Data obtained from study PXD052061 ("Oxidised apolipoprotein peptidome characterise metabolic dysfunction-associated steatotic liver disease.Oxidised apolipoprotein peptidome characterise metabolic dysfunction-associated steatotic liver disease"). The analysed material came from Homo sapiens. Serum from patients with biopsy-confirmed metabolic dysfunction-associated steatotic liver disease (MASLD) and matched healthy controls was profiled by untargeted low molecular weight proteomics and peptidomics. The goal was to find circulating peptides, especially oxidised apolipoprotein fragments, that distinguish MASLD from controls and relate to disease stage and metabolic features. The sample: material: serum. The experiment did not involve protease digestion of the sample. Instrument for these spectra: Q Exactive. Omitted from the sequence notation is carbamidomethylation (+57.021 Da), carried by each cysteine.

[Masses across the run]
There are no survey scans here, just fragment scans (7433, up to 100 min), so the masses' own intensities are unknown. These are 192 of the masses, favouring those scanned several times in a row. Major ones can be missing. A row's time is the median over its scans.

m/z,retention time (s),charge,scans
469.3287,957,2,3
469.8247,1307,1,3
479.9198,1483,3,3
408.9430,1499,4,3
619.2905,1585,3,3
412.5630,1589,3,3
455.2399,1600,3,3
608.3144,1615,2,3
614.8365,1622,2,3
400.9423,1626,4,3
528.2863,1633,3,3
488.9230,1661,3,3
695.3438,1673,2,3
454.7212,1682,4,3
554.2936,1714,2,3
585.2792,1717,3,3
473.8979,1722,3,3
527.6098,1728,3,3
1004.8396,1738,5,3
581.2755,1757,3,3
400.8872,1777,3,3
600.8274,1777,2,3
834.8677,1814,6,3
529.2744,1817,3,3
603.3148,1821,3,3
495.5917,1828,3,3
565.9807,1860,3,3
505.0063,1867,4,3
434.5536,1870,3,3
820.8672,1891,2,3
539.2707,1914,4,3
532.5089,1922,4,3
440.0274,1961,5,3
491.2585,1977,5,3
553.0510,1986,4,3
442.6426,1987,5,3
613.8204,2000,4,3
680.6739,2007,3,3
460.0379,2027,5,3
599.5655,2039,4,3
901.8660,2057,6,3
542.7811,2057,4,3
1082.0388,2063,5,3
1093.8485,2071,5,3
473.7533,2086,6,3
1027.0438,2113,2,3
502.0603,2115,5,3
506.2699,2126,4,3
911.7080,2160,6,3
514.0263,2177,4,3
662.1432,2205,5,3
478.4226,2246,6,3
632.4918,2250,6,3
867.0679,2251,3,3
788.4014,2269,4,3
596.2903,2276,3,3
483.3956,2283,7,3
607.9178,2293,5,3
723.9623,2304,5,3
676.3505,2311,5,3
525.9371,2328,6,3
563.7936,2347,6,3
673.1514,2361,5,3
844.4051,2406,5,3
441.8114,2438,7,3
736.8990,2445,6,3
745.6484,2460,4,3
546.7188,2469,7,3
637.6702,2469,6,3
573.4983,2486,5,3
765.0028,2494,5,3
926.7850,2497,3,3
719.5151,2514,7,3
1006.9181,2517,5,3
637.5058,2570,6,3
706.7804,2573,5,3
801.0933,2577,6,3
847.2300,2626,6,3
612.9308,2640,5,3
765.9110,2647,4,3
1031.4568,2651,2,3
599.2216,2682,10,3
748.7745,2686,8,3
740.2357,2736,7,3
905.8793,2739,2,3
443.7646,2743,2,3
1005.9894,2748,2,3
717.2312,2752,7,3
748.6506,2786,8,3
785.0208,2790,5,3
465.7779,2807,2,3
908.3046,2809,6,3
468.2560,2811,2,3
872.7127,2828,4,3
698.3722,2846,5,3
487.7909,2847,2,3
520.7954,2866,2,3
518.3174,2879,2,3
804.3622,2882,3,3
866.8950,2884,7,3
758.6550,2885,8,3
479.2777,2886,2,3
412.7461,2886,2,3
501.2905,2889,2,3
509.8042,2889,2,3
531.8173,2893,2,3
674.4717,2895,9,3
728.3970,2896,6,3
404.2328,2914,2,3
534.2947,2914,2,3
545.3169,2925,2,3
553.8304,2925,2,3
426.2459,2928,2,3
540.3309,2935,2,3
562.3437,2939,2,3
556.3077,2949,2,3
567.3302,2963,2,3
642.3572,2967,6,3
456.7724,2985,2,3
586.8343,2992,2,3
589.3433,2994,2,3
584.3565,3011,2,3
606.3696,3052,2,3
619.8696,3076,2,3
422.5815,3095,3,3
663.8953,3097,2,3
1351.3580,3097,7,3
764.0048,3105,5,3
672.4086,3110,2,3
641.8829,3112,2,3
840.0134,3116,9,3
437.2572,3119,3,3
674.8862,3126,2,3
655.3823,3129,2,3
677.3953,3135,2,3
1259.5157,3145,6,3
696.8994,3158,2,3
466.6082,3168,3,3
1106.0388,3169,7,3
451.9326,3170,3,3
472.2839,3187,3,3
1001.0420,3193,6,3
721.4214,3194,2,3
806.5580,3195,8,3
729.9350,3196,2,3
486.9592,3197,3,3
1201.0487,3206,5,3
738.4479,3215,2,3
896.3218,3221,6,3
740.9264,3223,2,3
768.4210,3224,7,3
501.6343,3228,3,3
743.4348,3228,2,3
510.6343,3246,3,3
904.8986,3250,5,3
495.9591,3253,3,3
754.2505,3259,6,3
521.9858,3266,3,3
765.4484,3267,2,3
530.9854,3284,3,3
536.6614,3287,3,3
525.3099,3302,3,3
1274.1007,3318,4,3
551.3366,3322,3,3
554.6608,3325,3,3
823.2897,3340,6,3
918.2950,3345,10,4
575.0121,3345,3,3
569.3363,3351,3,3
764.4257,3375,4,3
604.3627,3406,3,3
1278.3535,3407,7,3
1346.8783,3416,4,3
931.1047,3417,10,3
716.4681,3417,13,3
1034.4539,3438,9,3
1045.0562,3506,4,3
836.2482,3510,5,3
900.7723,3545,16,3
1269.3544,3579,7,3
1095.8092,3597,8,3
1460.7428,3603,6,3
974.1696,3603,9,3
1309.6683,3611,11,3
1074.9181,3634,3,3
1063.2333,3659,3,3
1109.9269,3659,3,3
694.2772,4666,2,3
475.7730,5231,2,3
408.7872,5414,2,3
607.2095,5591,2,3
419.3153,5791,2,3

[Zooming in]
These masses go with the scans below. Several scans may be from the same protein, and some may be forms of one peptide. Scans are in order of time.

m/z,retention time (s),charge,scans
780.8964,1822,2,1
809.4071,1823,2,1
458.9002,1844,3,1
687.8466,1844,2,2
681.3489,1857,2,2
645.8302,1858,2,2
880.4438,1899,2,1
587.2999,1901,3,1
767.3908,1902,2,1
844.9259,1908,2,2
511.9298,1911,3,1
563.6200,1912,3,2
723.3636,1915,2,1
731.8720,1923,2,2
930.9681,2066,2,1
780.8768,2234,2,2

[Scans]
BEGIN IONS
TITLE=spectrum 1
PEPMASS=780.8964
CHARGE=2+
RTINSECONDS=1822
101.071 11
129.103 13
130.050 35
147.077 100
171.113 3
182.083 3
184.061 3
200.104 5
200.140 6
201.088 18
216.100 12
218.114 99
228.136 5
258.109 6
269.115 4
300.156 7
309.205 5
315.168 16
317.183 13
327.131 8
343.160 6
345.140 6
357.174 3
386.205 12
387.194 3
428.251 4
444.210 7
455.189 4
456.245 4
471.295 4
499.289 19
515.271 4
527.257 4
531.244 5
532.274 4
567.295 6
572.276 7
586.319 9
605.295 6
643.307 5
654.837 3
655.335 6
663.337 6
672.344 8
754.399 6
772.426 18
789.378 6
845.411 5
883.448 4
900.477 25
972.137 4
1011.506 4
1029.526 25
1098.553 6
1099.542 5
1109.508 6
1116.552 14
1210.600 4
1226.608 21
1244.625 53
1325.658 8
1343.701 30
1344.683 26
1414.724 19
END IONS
What each peak is:
101.07	Imm-Q
130.05	y1-NH3
147.08	y1
171.11	internal VA
200.10	y2-H2O
200.14	b2
201.09	y2-NH3
216.10	internal SQ
218.11	y2
228.14	internal VQ
258.11	internal QE
300.16	y3-NH3
315.17	b3
317.18	y3
327.13	internal QES-H2O
345.14	internal QES
386.21	b4
428.25	internal KDAL
444.21	internal SVQE
471.30	a5
499.29	b5
515.27	b10++
532.27	y5
586.32	b6
643.31	y6-H2O
663.34	b13-H2O++
672.34	b13++
772.43	b8
789.38	y7
883.45	b9-NH3
900.48	b9
1011.51	b10-H2O
1029.53	b10
1098.55	b11-H2O
1099.54	b11-NH3
1116.55	b11
1226.61	b12-H2O
1244.63	b12
1343.70	b13
1414.72	b14
Peptide: AKDALSSVQESQVAQ
Assignment confidence: 0.99
Next best: none in contention

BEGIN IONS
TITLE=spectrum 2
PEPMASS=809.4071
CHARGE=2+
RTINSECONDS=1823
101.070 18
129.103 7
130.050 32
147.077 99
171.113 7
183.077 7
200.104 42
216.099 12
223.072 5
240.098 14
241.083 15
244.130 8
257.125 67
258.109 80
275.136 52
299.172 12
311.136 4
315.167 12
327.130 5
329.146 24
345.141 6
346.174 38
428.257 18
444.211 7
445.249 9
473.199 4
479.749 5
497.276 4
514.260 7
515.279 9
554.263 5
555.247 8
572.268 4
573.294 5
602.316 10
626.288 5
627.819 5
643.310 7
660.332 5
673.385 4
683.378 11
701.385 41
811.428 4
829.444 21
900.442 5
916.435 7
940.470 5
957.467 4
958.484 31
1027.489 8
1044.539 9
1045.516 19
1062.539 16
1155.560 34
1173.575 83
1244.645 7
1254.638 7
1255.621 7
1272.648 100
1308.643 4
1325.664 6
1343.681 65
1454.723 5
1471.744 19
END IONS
What each peak is:
101.07	Imm-Q
130.05	y1-NH3
147.08	y1
171.11	internal VA
200.10	internal AQ
216.10	internal SQ
244.13	b2
257.13	y2-H2O
258.11	y2-NH3
275.14	y2
299.17	internal QVA
315.17	b3
327.13	internal QES-H2O
329.15	y3-NH3
345.14	internal QES
346.17	y3
428.26	b4
444.21	internal SVQE
473.20	internal QESQ
479.75	b9++
497.28	b5-H2O
514.26	b10-H2O++
515.28	b5
573.29	y5
602.32	b6
627.82	b12-H2O++
643.31	y6-NH3
660.33	y6
673.39	a7
683.38	b7-H2O
701.39	b7
811.43	b8-H2O
829.44	b8
940.47	b9-H2O
958.48	b9
1045.52	b10
1155.56	b11-H2O
1173.58	b11
1244.65	a12
1254.64	b12-H2O
1255.62	b12-NH3
1272.65	b12
1325.66	b13-H2O
1343.68	b13
1454.72	b14-NH3
1471.74	b14
Peptide: KDALSSVQESQVAQQ
Assignment confidence: 0.99
Next best: none in contention

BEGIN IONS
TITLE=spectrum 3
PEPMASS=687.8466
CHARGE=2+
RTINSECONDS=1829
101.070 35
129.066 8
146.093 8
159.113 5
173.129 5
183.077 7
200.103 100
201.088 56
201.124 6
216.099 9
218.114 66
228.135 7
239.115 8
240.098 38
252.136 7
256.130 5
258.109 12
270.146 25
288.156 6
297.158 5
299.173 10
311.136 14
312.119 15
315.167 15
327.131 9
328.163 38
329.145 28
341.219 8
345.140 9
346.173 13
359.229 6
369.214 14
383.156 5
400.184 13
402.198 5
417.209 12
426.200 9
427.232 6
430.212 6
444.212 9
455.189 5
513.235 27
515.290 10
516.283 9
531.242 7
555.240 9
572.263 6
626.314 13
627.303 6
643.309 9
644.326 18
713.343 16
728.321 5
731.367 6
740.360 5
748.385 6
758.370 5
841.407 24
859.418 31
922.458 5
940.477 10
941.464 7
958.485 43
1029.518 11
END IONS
What each peak is:
101.07	Imm-Q
173.13	a2
200.10	y2-H2O
201.09	y2-NH3
201.12	b2
216.10	internal SQ
218.11	y2
228.14	internal VQ
240.10	internal QE-H2O
258.11	internal QE
270.15	b3-H2O
288.16	b3
297.16	internal SVQ-H2O
299.17	internal QVA
315.17	internal SVQ
327.13	internal QES-H2O
328.16	y3-H2O
329.15	y3-NH3
345.14	internal QES
346.17	y3
369.21	b4-H2O
400.18	y4-NH3
402.20	internal SSVQ
417.21	y4
427.23	internal QVAQ
444.21	internal SVQE
515.29	b5
516.28	y5
626.31	b6-H2O
627.30	b6-NH3
644.33	b6
713.34	b7-H2O
731.37	b7
841.41	b8-H2O
859.42	b8
940.48	b9-H2O
941.46	b9-NH3
958.49	b9
1029.52	b10
Peptide: LSSVQESQVAQQA
Assignment confidence: 0.99
Next best: none in contention

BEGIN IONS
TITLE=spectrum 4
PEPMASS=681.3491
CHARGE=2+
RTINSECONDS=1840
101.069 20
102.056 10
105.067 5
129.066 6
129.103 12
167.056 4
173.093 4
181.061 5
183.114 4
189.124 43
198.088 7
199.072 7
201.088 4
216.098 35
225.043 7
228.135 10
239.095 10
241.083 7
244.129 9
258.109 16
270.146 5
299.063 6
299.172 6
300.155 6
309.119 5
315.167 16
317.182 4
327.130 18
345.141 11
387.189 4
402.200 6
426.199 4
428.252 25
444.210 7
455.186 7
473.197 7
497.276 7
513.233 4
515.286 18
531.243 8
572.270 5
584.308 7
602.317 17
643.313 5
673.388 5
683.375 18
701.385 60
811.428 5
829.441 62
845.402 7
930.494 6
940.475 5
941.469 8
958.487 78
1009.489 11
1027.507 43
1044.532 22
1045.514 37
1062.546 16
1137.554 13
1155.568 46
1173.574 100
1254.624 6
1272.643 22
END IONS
Against scan 2, the neutral mass is about 256.12 Da lighter. Recurring here: that scan's b5, b6, b7, b8, b9, b10, b11 and b12. Shifted by that mass: scan 2's y5 to 317.18 (y3 here).
What each peak is:
102.06	Imm-E
189.12	y2
198.09	internal SQ-H2O
216.10	internal SQ
228.14	internal VQ
244.13	b2
258.11	internal QE
299.17	y3-H2O
300.16	y3-NH3
315.17	b3
317.18	y3
327.13	internal QES-H2O
345.14	internal QES
387.19	y4-NH3
402.20	internal SSVQ
428.25	b4
444.21	internal SVQE
473.20	internal QESQ
497.28	b5-H2O
515.29	b5
584.31	b6-H2O
602.32	b6
673.39	a7
683.38	b7-H2O
701.39	b7
811.43	b8-H2O
829.44	b8
930.49	a9
940.48	b9-H2O
941.47	b9-NH3
958.49	b9
1027.51	b10-H2O
1045.51	b10
1155.57	b11-H2O
1173.57	b11
1254.62	b12-H2O
1272.64	b12
Peptide: KDALSSVQESQVA
Assignment confidence: 0.99
Next best: none in contention

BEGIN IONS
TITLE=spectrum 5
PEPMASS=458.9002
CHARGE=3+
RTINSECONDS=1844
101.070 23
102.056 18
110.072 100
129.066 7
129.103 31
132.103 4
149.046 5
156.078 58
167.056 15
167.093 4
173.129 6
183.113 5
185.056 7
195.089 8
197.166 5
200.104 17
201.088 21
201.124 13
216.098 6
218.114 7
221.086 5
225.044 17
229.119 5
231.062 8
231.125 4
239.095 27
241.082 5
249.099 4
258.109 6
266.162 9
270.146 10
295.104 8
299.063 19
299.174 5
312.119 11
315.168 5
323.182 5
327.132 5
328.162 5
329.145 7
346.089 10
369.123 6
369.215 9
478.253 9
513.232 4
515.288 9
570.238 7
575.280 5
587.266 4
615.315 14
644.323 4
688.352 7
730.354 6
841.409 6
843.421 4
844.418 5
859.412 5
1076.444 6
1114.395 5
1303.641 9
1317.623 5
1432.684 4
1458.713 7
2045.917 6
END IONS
The same neutral mass as scan 3, at another charge and at about the same time. Shared peaks include scan 3's b2, b5, b6, b8 and y2.
What each peak is:
101.07	Imm-Q
102.06	Imm-E
173.13	a2
183.11	b2-H2O
200.10	y2-H2O
201.09	y2-NH3
201.12	b2
218.11	y2
270.15	b3-H2O
328.16	y3-H2O
329.15	y3-NH3
369.22	b4-H2O
515.29	b5
644.32	b6
841.41	b8-H2O
859.41	b8
Peptide: LSSVQESQVAQQA
Assignment confidence: 0.90
Next best: none in contention

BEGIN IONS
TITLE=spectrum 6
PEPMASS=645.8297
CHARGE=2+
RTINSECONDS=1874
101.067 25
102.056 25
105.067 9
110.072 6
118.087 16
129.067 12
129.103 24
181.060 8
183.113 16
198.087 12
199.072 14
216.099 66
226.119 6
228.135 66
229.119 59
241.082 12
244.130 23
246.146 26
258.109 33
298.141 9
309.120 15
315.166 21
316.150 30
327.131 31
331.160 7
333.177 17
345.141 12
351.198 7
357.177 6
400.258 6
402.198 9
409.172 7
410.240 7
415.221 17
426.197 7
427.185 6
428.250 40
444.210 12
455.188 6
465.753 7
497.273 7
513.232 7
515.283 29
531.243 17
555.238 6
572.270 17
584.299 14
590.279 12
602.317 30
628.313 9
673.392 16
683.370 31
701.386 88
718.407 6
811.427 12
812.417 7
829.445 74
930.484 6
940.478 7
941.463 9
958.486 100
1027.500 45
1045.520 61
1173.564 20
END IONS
Compared with scan 4, the neutral mass is about 71.04 Da lighter. The peaks in common include that scan's b3, b4, b5, b6, b7, b8, b9 and b10. Moved by the same mass: that scan's y2 to 118.09 (y1 here), y3 to 246.15 (y2 here).
What each peak is:
102.06	Imm-E
118.09	y1
198.09	internal SQ-H2O
216.10	internal SQ
226.12	b2-H2O
228.14	y2-H2O
229.12	y2-NH3
244.13	b2
246.15	y2
258.11	internal QE
298.14	b3-NH3
315.17	b3
316.15	y3-NH3
327.13	internal QES-H2O
333.18	y3
345.14	internal QES
351.20	b7++
357.18	internal VQE
400.26	a4
402.20	internal SSVQ
410.24	b4-H2O
415.22	b8++
428.25	b4
444.21	y4-H2O
497.27	b5-H2O
515.28	b5
572.27	y5-H2O
590.28	y5
602.32	b6
673.39	a7
683.37	b7-H2O
701.39	b7
811.43	b8-H2O
812.42	b8-NH3
829.45	b8
940.48	b9-H2O
941.46	b9-NH3
958.49	b9
1027.50	b10-H2O
1045.52	b10
Peptide: KDALSSVQESQV
Assignment confidence: 0.99
Next best: none in contention

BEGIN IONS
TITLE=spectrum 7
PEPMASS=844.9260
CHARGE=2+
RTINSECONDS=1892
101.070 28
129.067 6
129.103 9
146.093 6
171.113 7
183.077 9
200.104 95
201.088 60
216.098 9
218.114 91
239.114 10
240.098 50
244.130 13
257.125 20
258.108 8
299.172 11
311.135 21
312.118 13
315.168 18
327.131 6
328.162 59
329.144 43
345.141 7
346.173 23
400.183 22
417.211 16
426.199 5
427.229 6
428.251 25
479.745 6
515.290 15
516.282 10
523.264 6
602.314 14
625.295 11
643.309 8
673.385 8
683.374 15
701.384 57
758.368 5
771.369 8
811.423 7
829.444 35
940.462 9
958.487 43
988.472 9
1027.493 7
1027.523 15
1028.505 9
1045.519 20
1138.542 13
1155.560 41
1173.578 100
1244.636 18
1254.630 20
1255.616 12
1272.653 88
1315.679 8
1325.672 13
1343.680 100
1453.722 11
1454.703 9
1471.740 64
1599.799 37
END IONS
Compared with scan 2, this peptide measures about 71.04 Da heavier. The peaks in common include that scan's b8, b9, b9++, b10, b11, b12, b13 and b14. Moved by the same mass: that scan's y1 to 218.11 (y2 here), y2 to 346.17 (y3 here), y3 to 417.21 (y4 here).
What each peak is:
101.07	Imm-Q
171.11	internal VA
200.10	y2-H2O
201.09	y2-NH3
216.10	internal SQ
218.11	y2
240.10	internal QE-H2O
244.13	b2
257.13	internal QQ
258.11	internal QE
299.17	internal QVA
315.17	b3
327.13	internal QES-H2O
328.16	y3-H2O
329.14	y3-NH3
345.14	internal QES
346.17	y3
400.18	y4-NH3
417.21	y4
427.23	internal QVAQ
428.25	b4
479.75	b9++
516.28	y5
523.26	b10++
602.31	b6
683.37	b7-H2O
701.38	b7
829.44	b8
958.49	b9
988.47	y9
1045.52	b10
1155.56	b11-H2O
1173.58	b11
1254.63	b12-H2O
1255.62	b12-NH3
1272.65	b12
1325.67	b13-H2O
1343.68	b13
1453.72	b14-H2O
1454.70	b14-NH3
1471.74	b14
1599.80	b15
Peptide: KDALSSVQESQVAQQA
Assignment confidence: 0.99
Next best: none in contention

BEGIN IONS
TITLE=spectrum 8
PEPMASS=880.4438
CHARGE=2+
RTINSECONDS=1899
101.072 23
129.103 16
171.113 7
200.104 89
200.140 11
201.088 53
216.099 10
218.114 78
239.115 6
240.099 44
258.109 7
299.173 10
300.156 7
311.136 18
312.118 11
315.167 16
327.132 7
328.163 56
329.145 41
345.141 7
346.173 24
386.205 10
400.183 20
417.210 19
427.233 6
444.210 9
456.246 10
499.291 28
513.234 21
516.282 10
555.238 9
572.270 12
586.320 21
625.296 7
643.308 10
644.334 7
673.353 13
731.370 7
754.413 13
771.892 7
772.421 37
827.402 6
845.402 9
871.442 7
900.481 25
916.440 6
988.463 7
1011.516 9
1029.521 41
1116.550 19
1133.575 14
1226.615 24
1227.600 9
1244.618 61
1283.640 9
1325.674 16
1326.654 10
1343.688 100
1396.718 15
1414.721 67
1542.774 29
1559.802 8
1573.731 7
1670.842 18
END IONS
Against scan 7, the neutral mass is about 71.04 Da heavier. Shared peaks include scan 7's y2, y3, y4, y5 and y9. Moved by the same mass: that scan's b2 to 315.17 (b3 here), b3 to 386.21 (b4 here), b4 to 499.29 (b5 here), b6 to 673.35 (b7 here), b7 to 772.42 (b8 here).
What each peak is:
101.07	Imm-Q
171.11	internal VA
200.10	y2-H2O
200.14	b2
201.09	y2-NH3
216.10	internal SQ
218.11	y2
240.10	internal QE-H2O
258.11	internal QE
299.17	internal QVA
300.16	internal DAL
315.17	b3
327.13	internal QES-H2O
328.16	y3-H2O
329.15	y3-NH3
345.14	internal QES
346.17	y3
386.21	b4
400.18	y4-NH3
417.21	y4
427.23	internal QVAQ
444.21	internal SVQE
499.29	b5
516.28	y5
586.32	b6
644.33	y6
673.35	b7
731.37	y7
754.41	b8-H2O
771.89	b15++
772.42	b8
827.40	b16-NH3++
871.44	precursor-H2O++
900.48	b9
988.46	y9
1011.52	b10-H2O
1029.52	b10
1116.55	b11
1226.62	b12-H2O
1227.60	b12-NH3
1244.62	b12
1325.67	b13-H2O
1326.65	b13-NH3
1343.69	b13
1396.72	b14-H2O
1414.72	b14
1542.77	b15
1670.84	b16
Peptide: AKDALSSVQESQVAQQA
Assignment confidence: 0.99
Next best: none in contention

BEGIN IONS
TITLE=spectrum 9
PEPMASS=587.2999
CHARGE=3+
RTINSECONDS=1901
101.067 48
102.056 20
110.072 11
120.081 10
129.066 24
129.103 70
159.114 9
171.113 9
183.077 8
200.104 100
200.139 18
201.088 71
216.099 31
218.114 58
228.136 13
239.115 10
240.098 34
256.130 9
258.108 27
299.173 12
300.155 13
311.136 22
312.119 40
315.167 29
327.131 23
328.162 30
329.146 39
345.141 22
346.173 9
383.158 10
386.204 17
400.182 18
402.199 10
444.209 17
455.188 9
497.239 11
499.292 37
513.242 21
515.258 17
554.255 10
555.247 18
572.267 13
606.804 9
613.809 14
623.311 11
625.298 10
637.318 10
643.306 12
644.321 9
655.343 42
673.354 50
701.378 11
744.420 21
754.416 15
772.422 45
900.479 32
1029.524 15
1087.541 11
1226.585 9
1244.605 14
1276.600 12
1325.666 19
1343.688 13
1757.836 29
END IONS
The same neutral mass as scan 8, in a different charge state and at about the same time. The peaks in common include that scan's b7, b8, b9, b10, b12, b13, y2 and y3.
What each peak is:
102.06	Imm-E
171.11	internal VA
200.10	y2-H2O
200.14	b2
201.09	y2-NH3
216.10	internal SQ
218.11	y2
228.14	internal VQ
240.10	internal QE-H2O
258.11	internal QE
299.17	internal QVA
300.16	internal DAL
315.17	b3
327.13	internal QES-H2O
328.16	y3-H2O
329.15	y3-NH3
345.14	internal QES
346.17	y3
386.20	b4
400.18	y4-NH3
402.20	internal SSVQ
444.21	internal SVQE
499.29	b5
613.81	b12-H2O++
655.34	b7-H2O
673.35	b7
754.42	b8-H2O
772.42	b8
900.48	b9
1029.52	b10
1087.54	y10
1244.61	b12
1325.67	b13-H2O
1343.69	b13
Peptide: AKDALSSVQESQVAQQA
Assignment confidence: 0.99
Next best: none in contention

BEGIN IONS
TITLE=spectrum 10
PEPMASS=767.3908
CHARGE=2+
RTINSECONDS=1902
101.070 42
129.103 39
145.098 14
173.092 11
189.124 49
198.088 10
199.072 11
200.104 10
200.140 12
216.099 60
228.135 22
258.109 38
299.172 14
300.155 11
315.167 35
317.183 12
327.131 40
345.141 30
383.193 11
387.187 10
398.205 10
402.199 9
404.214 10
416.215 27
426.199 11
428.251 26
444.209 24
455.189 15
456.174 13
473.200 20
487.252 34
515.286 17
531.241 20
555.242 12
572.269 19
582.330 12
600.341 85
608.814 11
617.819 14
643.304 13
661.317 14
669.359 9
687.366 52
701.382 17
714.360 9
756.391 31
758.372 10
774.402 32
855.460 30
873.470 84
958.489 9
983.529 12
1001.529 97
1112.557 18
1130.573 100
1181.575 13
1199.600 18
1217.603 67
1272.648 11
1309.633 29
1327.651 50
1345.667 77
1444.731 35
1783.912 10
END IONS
Relative to scan 4, this peptide measures about 172.08 Da heavier. The peaks in common include that scan's y2 and y3. Shifted by that mass: scan 4's b2 to 416.22 (b4 here), b3 to 487.25 (b5 here), b4 to 600.34 (b6 here), b5 to 687.37 (b7 here), b6 to 774.40 (b8 here).
What each peak is:
101.07	Imm-Q
145.10	a2
173.09	b2
189.12	y2
198.09	internal SQ-H2O
200.14	internal AK
216.10	internal SQ
228.14	internal VQ
258.11	internal QE
299.17	y3-H2O
300.16	y3-NH3
315.17	internal AKD
317.18	y3
327.13	internal QES-H2O
345.14	internal QES
387.19	y4-NH3
398.21	b4-H2O
402.20	internal SSVQ
404.21	y4
416.22	b4
428.25	internal KDAL
444.21	internal SVQE
473.20	internal QESQ
487.25	b5
582.33	b6-H2O
600.34	b6
643.30	y6-H2O
661.32	y6
669.36	b7-H2O
687.37	b7
714.36	b14-NH3++
756.39	b8-H2O
774.40	b8
855.46	b9-H2O
873.47	b9
1001.53	b10
1112.56	b11-H2O
1130.57	b11
1199.60	b12-H2O
1217.60	b12
1327.65	b13-H2O
1345.67	b13
1444.73	b14
Peptide: TAKDALSSVQESQVA
Assignment confidence: 0.99
Next best: none in contention

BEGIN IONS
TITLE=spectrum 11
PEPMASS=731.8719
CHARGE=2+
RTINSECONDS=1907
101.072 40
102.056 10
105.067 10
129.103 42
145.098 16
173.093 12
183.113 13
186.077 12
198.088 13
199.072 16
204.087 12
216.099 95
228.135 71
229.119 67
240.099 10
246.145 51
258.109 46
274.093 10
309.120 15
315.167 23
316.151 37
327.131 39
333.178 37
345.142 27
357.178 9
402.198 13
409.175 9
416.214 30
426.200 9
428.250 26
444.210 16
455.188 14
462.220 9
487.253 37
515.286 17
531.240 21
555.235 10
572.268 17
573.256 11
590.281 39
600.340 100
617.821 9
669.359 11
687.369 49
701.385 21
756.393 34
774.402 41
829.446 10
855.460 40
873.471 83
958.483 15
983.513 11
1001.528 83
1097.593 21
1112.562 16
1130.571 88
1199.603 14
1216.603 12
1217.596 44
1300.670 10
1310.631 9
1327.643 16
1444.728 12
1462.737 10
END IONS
Compared with scan 10, the neutral mass is about 71.04 Da lighter. Shared peaks include scan 10's b5, b6, b7, b8, b9, b10, b11 and b12. Moved by the same mass: that scan's y3 to 246.15 (y2 here), y4 to 333.18 (y3 here), y6 to 590.28 (y5 here).
What each peak is:
101.07	Imm-Q
102.06	Imm-E
145.10	a2
173.09	b2
198.09	internal SQ-H2O
216.10	internal SQ
228.14	y2-H2O
229.12	y2-NH3
240.10	internal QE-H2O
246.15	y2
258.11	internal QE
315.17	y3-H2O
316.15	y3-NH3
327.13	internal QES-H2O
333.18	y3
345.14	internal QES
357.18	internal VQE
402.20	internal SSVQ
416.21	b4
428.25	internal KDAL
444.21	y4-H2O
462.22	y4
487.25	b5
572.27	y5-H2O
573.26	y5-NH3
590.28	y5
600.34	b6
669.36	b7-H2O
687.37	b7
756.39	b8-H2O
774.40	b8
855.46	b9-H2O
873.47	b9
958.48	y9-H2O
983.51	b10-H2O
1001.53	b10
1112.56	b11-H2O
1130.57	b11
1199.60	b12-H2O
1217.60	b12
1327.64	b13-H2O
1462.74	precursor
Peptide: TAKDALSSVQESQV
Assignment confidence: 0.99
Next best: none in contention

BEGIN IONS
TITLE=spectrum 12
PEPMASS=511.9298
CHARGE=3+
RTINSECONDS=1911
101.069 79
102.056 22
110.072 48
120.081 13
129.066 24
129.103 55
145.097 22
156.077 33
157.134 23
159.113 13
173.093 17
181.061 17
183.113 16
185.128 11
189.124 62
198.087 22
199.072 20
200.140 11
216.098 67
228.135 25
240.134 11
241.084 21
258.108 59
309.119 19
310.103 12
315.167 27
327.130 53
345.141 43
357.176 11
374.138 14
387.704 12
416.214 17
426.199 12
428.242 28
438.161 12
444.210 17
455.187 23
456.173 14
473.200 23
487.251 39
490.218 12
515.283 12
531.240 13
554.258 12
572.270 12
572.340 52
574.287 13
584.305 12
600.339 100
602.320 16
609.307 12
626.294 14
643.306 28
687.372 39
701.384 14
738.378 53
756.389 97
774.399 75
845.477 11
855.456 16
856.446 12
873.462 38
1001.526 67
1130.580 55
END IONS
The same neutral mass as scan 10, at another charge and at about the same time. Shared peaks include scan 10's b5, b6, b7, b8, b9, b10, b11 and y2.
What each peak is:
102.06	Imm-E
145.10	a2
173.09	b2
189.12	y2
315.17	internal AKD
327.13	internal QES-H2O
345.14	internal QES
357.18	internal VQE
387.70	b8++
416.21	b4
444.21	internal SVQE
473.20	internal QESQ
487.25	b5
572.34	a6
600.34	b6
609.31	b12++
643.31	y6-H2O
687.37	b7
756.39	b8-H2O
774.40	b8
845.48	a9
855.46	b9-H2O
856.45	b9-NH3
873.46	b9
1001.53	b10
1130.58	b11
Peptide: TAKDALSSVQESQVA
Assignment confidence: 0.99
Next best: none in contention

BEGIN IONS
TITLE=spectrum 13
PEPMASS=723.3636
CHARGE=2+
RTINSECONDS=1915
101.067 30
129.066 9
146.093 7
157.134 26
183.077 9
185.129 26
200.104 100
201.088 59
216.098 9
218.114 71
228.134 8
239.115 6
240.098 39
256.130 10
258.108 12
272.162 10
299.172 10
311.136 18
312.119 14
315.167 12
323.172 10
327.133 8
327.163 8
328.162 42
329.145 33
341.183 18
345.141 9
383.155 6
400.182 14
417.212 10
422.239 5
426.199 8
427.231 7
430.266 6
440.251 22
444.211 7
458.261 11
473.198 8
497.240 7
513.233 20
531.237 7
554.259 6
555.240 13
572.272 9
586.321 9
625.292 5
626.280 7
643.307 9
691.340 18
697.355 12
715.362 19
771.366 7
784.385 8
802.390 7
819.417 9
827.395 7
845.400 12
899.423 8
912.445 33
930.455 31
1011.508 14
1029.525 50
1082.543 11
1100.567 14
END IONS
Compared with scan 5, this peptide measures about 71.03 Da heavier. Shared peaks include that scan's y2. Shifted by that mass: that scan's b2 to 272.16 (b3 here), b5 to 586.32 (b6 here), b6 to 715.36 (b7 here), b8 to 930.46 (b9 here).
What each peak is:
157.13	a2
185.13	b2
200.10	y2-H2O
201.09	y2-NH3
216.10	internal SQ
218.11	y2
228.13	internal VQ
240.10	internal QE-H2O
258.11	internal QE
272.16	b3
299.17	internal QVA
315.17	internal SVQ
327.13	internal QES-H2O
328.16	y3-H2O
329.15	y3-NH3
341.18	b4-H2O
345.14	internal QES
400.18	y4-NH3
417.21	y4
427.23	internal QVAQ
430.27	a5
440.25	b5-H2O
444.21	internal SVQE
458.26	b5
473.20	internal QESQ
586.32	b6
697.36	b7-H2O
715.36	b7
784.39	b8-H2O
802.39	b8
912.45	b9-H2O
930.46	b9
1011.51	b10-H2O
1029.53	b10
1082.54	b11-H2O
1100.57	b11
Peptide: ALSSVQESQVAQQA
Assignment confidence: 0.99
Next best: none in contention

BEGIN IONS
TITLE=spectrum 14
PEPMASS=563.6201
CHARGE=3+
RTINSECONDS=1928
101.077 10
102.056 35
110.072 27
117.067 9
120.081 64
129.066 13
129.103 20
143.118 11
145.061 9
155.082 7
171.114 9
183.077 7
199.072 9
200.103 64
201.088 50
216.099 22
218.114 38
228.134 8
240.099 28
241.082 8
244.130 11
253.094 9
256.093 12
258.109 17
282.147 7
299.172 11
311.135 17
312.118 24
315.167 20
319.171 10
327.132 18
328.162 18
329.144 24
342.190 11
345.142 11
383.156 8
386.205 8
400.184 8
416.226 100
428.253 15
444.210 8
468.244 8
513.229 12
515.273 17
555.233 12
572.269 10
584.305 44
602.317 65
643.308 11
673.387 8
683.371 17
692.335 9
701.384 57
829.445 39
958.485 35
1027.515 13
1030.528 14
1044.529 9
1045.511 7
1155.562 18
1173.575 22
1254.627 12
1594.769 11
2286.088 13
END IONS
The same neutral mass as scan 7, at another charge. Shared peaks include scan 7's b4, b6, b7, b8, b9, b10, b11 and y2.
What each peak is:
102.06	Imm-E
143.12	internal VA-CO
171.11	internal VA
200.10	y2-H2O
201.09	y2-NH3
216.10	internal SQ
218.11	y2
228.13	internal VQ
240.10	internal QE-H2O
244.13	b2
258.11	internal QE
299.17	internal QVA
315.17	b3
327.13	internal QES-H2O
328.16	y3-H2O
329.14	y3-NH3
342.19	b7-H2O++
345.14	internal QES
386.21	internal SQVA
400.18	y4-NH3
428.25	b4
444.21	internal SVQE
584.31	b6-H2O
602.32	b6
673.39	a7
683.37	b7-H2O
701.38	b7
829.45	b8
958.49	b9
1027.52	b10-H2O
1045.51	b10
1155.56	b11-H2O
1173.58	b11
1254.63	b12-H2O
Peptide: KDALSSVQESQVAQQA
Assignment confidence: 0.99
Next best: none in contention

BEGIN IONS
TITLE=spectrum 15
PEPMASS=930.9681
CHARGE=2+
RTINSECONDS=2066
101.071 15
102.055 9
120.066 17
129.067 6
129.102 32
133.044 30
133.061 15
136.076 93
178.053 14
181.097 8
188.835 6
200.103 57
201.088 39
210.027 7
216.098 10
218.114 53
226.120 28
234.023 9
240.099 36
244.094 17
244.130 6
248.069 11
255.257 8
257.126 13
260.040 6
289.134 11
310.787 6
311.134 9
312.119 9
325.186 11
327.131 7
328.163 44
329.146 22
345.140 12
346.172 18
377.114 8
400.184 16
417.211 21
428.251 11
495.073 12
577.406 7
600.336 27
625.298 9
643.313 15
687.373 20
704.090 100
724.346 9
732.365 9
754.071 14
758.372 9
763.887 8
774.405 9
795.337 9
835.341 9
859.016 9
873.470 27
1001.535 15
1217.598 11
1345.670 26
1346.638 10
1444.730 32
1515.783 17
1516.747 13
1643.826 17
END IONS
Against scan 9, this peptide measures about 101.04 Da heavier. Shared peaks include scan 9's y2 and y3. Shifted by that mass: scan 9's b5 to 600.34 (b6 here), b7 to 774.41 (b8 here), b8 to 873.47 (b9 here), b9 to 1001.54 (b10 here), b12 to 1345.67 (b13 here).
What each peak is:
101.07	Imm-Q
102.06	Imm-E
200.10	y2-H2O
201.09	y2-NH3
218.11	y2
327.13	internal QES-H2O
328.16	y3-H2O
329.15	y3-NH3
345.14	internal QES
346.17	y3
400.18	y4-NH3
417.21	y4
428.25	internal KDAL
600.34	b6
687.37	b7
758.37	b15++
774.41	b8
873.47	b9
1001.54	b10
1217.60	b12
1345.67	b13
1444.73	b14
1515.78	b15
1643.83	b16
Peptide: TAKDALSSVQESQVAQQA
Assignment confidence: 0.99
Next best: none in contention

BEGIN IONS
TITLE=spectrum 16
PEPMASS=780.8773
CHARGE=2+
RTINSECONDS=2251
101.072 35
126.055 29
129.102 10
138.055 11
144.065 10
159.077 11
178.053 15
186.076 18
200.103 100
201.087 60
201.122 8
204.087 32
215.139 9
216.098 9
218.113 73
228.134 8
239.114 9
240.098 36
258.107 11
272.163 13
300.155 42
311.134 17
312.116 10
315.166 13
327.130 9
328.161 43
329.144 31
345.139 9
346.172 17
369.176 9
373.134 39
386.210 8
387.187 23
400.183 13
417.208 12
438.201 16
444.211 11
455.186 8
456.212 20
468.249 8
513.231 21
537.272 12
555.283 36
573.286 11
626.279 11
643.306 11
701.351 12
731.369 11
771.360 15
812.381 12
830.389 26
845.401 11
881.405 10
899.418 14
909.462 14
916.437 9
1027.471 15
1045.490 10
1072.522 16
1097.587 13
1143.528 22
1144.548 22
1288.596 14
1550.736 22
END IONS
Relative to scan 13, the neutral mass is about 115.03 Da heavier. Recurring here: that scan's y2 and y4. Moved by the same mass: that scan's b2 to 300.16 (b3 here), b3 to 387.19 (b4 here), b5 to 573.29 (b6 here), b6 to 701.35 (b7 here), b7 to 830.39 (b8 here).
What each peak is:
101.07	Imm-Q
159.08	a2
200.10	y2-H2O
201.09	y2-NH3
201.12	internal LS
216.10	internal SQ
218.11	y2
228.13	internal VQ
240.10	internal QE-H2O
258.11	internal QE
272.16	a3
300.16	b3
315.17	internal SVQ
327.13	internal QES-H2O
328.16	y3-H2O
329.14	y3-NH3
345.14	internal QES
346.17	y3
369.18	b4-H2O
387.19	b4
400.18	y4-NH3
417.21	y4
444.21	internal SVQE
456.21	b5-H2O
555.28	b6-H2O
573.29	b6
701.35	b7
731.37	y7
812.38	b8-H2O
830.39	b8
899.42	b9-H2O
1027.47	b10-H2O
1045.49	b10
1144.55	b11
Peptide: DALSSVQESQVAQQA
Assignment confidence: 0.99
Next best: none in contention

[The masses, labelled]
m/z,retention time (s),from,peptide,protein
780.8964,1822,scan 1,AKDALSSVQESQVAQ,APOC3
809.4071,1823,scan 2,KDALSSVQESQVAQQ,APOC3
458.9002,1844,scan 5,LSSVQESQVAQQA,APOC3
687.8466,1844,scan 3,LSSVQESQVAQQA,APOC3
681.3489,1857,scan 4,KDALSSVQESQVA,APOC3
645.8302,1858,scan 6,KDALSSVQESQV,APOC3
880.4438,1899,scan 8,AKDALSSVQESQVAQQA,APOC3
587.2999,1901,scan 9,AKDALSSVQESQVAQQA,APOC3
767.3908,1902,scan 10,TAKDALSSVQESQVA,APOC3
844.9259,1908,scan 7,KDALSSVQESQVAQQA,APOC3
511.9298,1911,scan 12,TAKDALSSVQESQVA,APOC3
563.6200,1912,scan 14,KDALSSVQESQVAQQA,APOC3
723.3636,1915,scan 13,ALSSVQESQVAQQA,APOC3
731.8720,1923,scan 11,TAKDALSSVQESQV,APOC3
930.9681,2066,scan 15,TAKDALSSVQESQVAQQA,APOC3
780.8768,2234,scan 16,DALSSVQESQVAQQA,APOC3

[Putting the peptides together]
- Scans 1, 2, 3, 4, 5, 6, 7, 8, 9, 10, 11, 12, 13, 14, 15 and 16: 12 peptides of Apolipoprotein C-III (APOC3, P02656). These scans cover residues 42-59 of its 99 residues.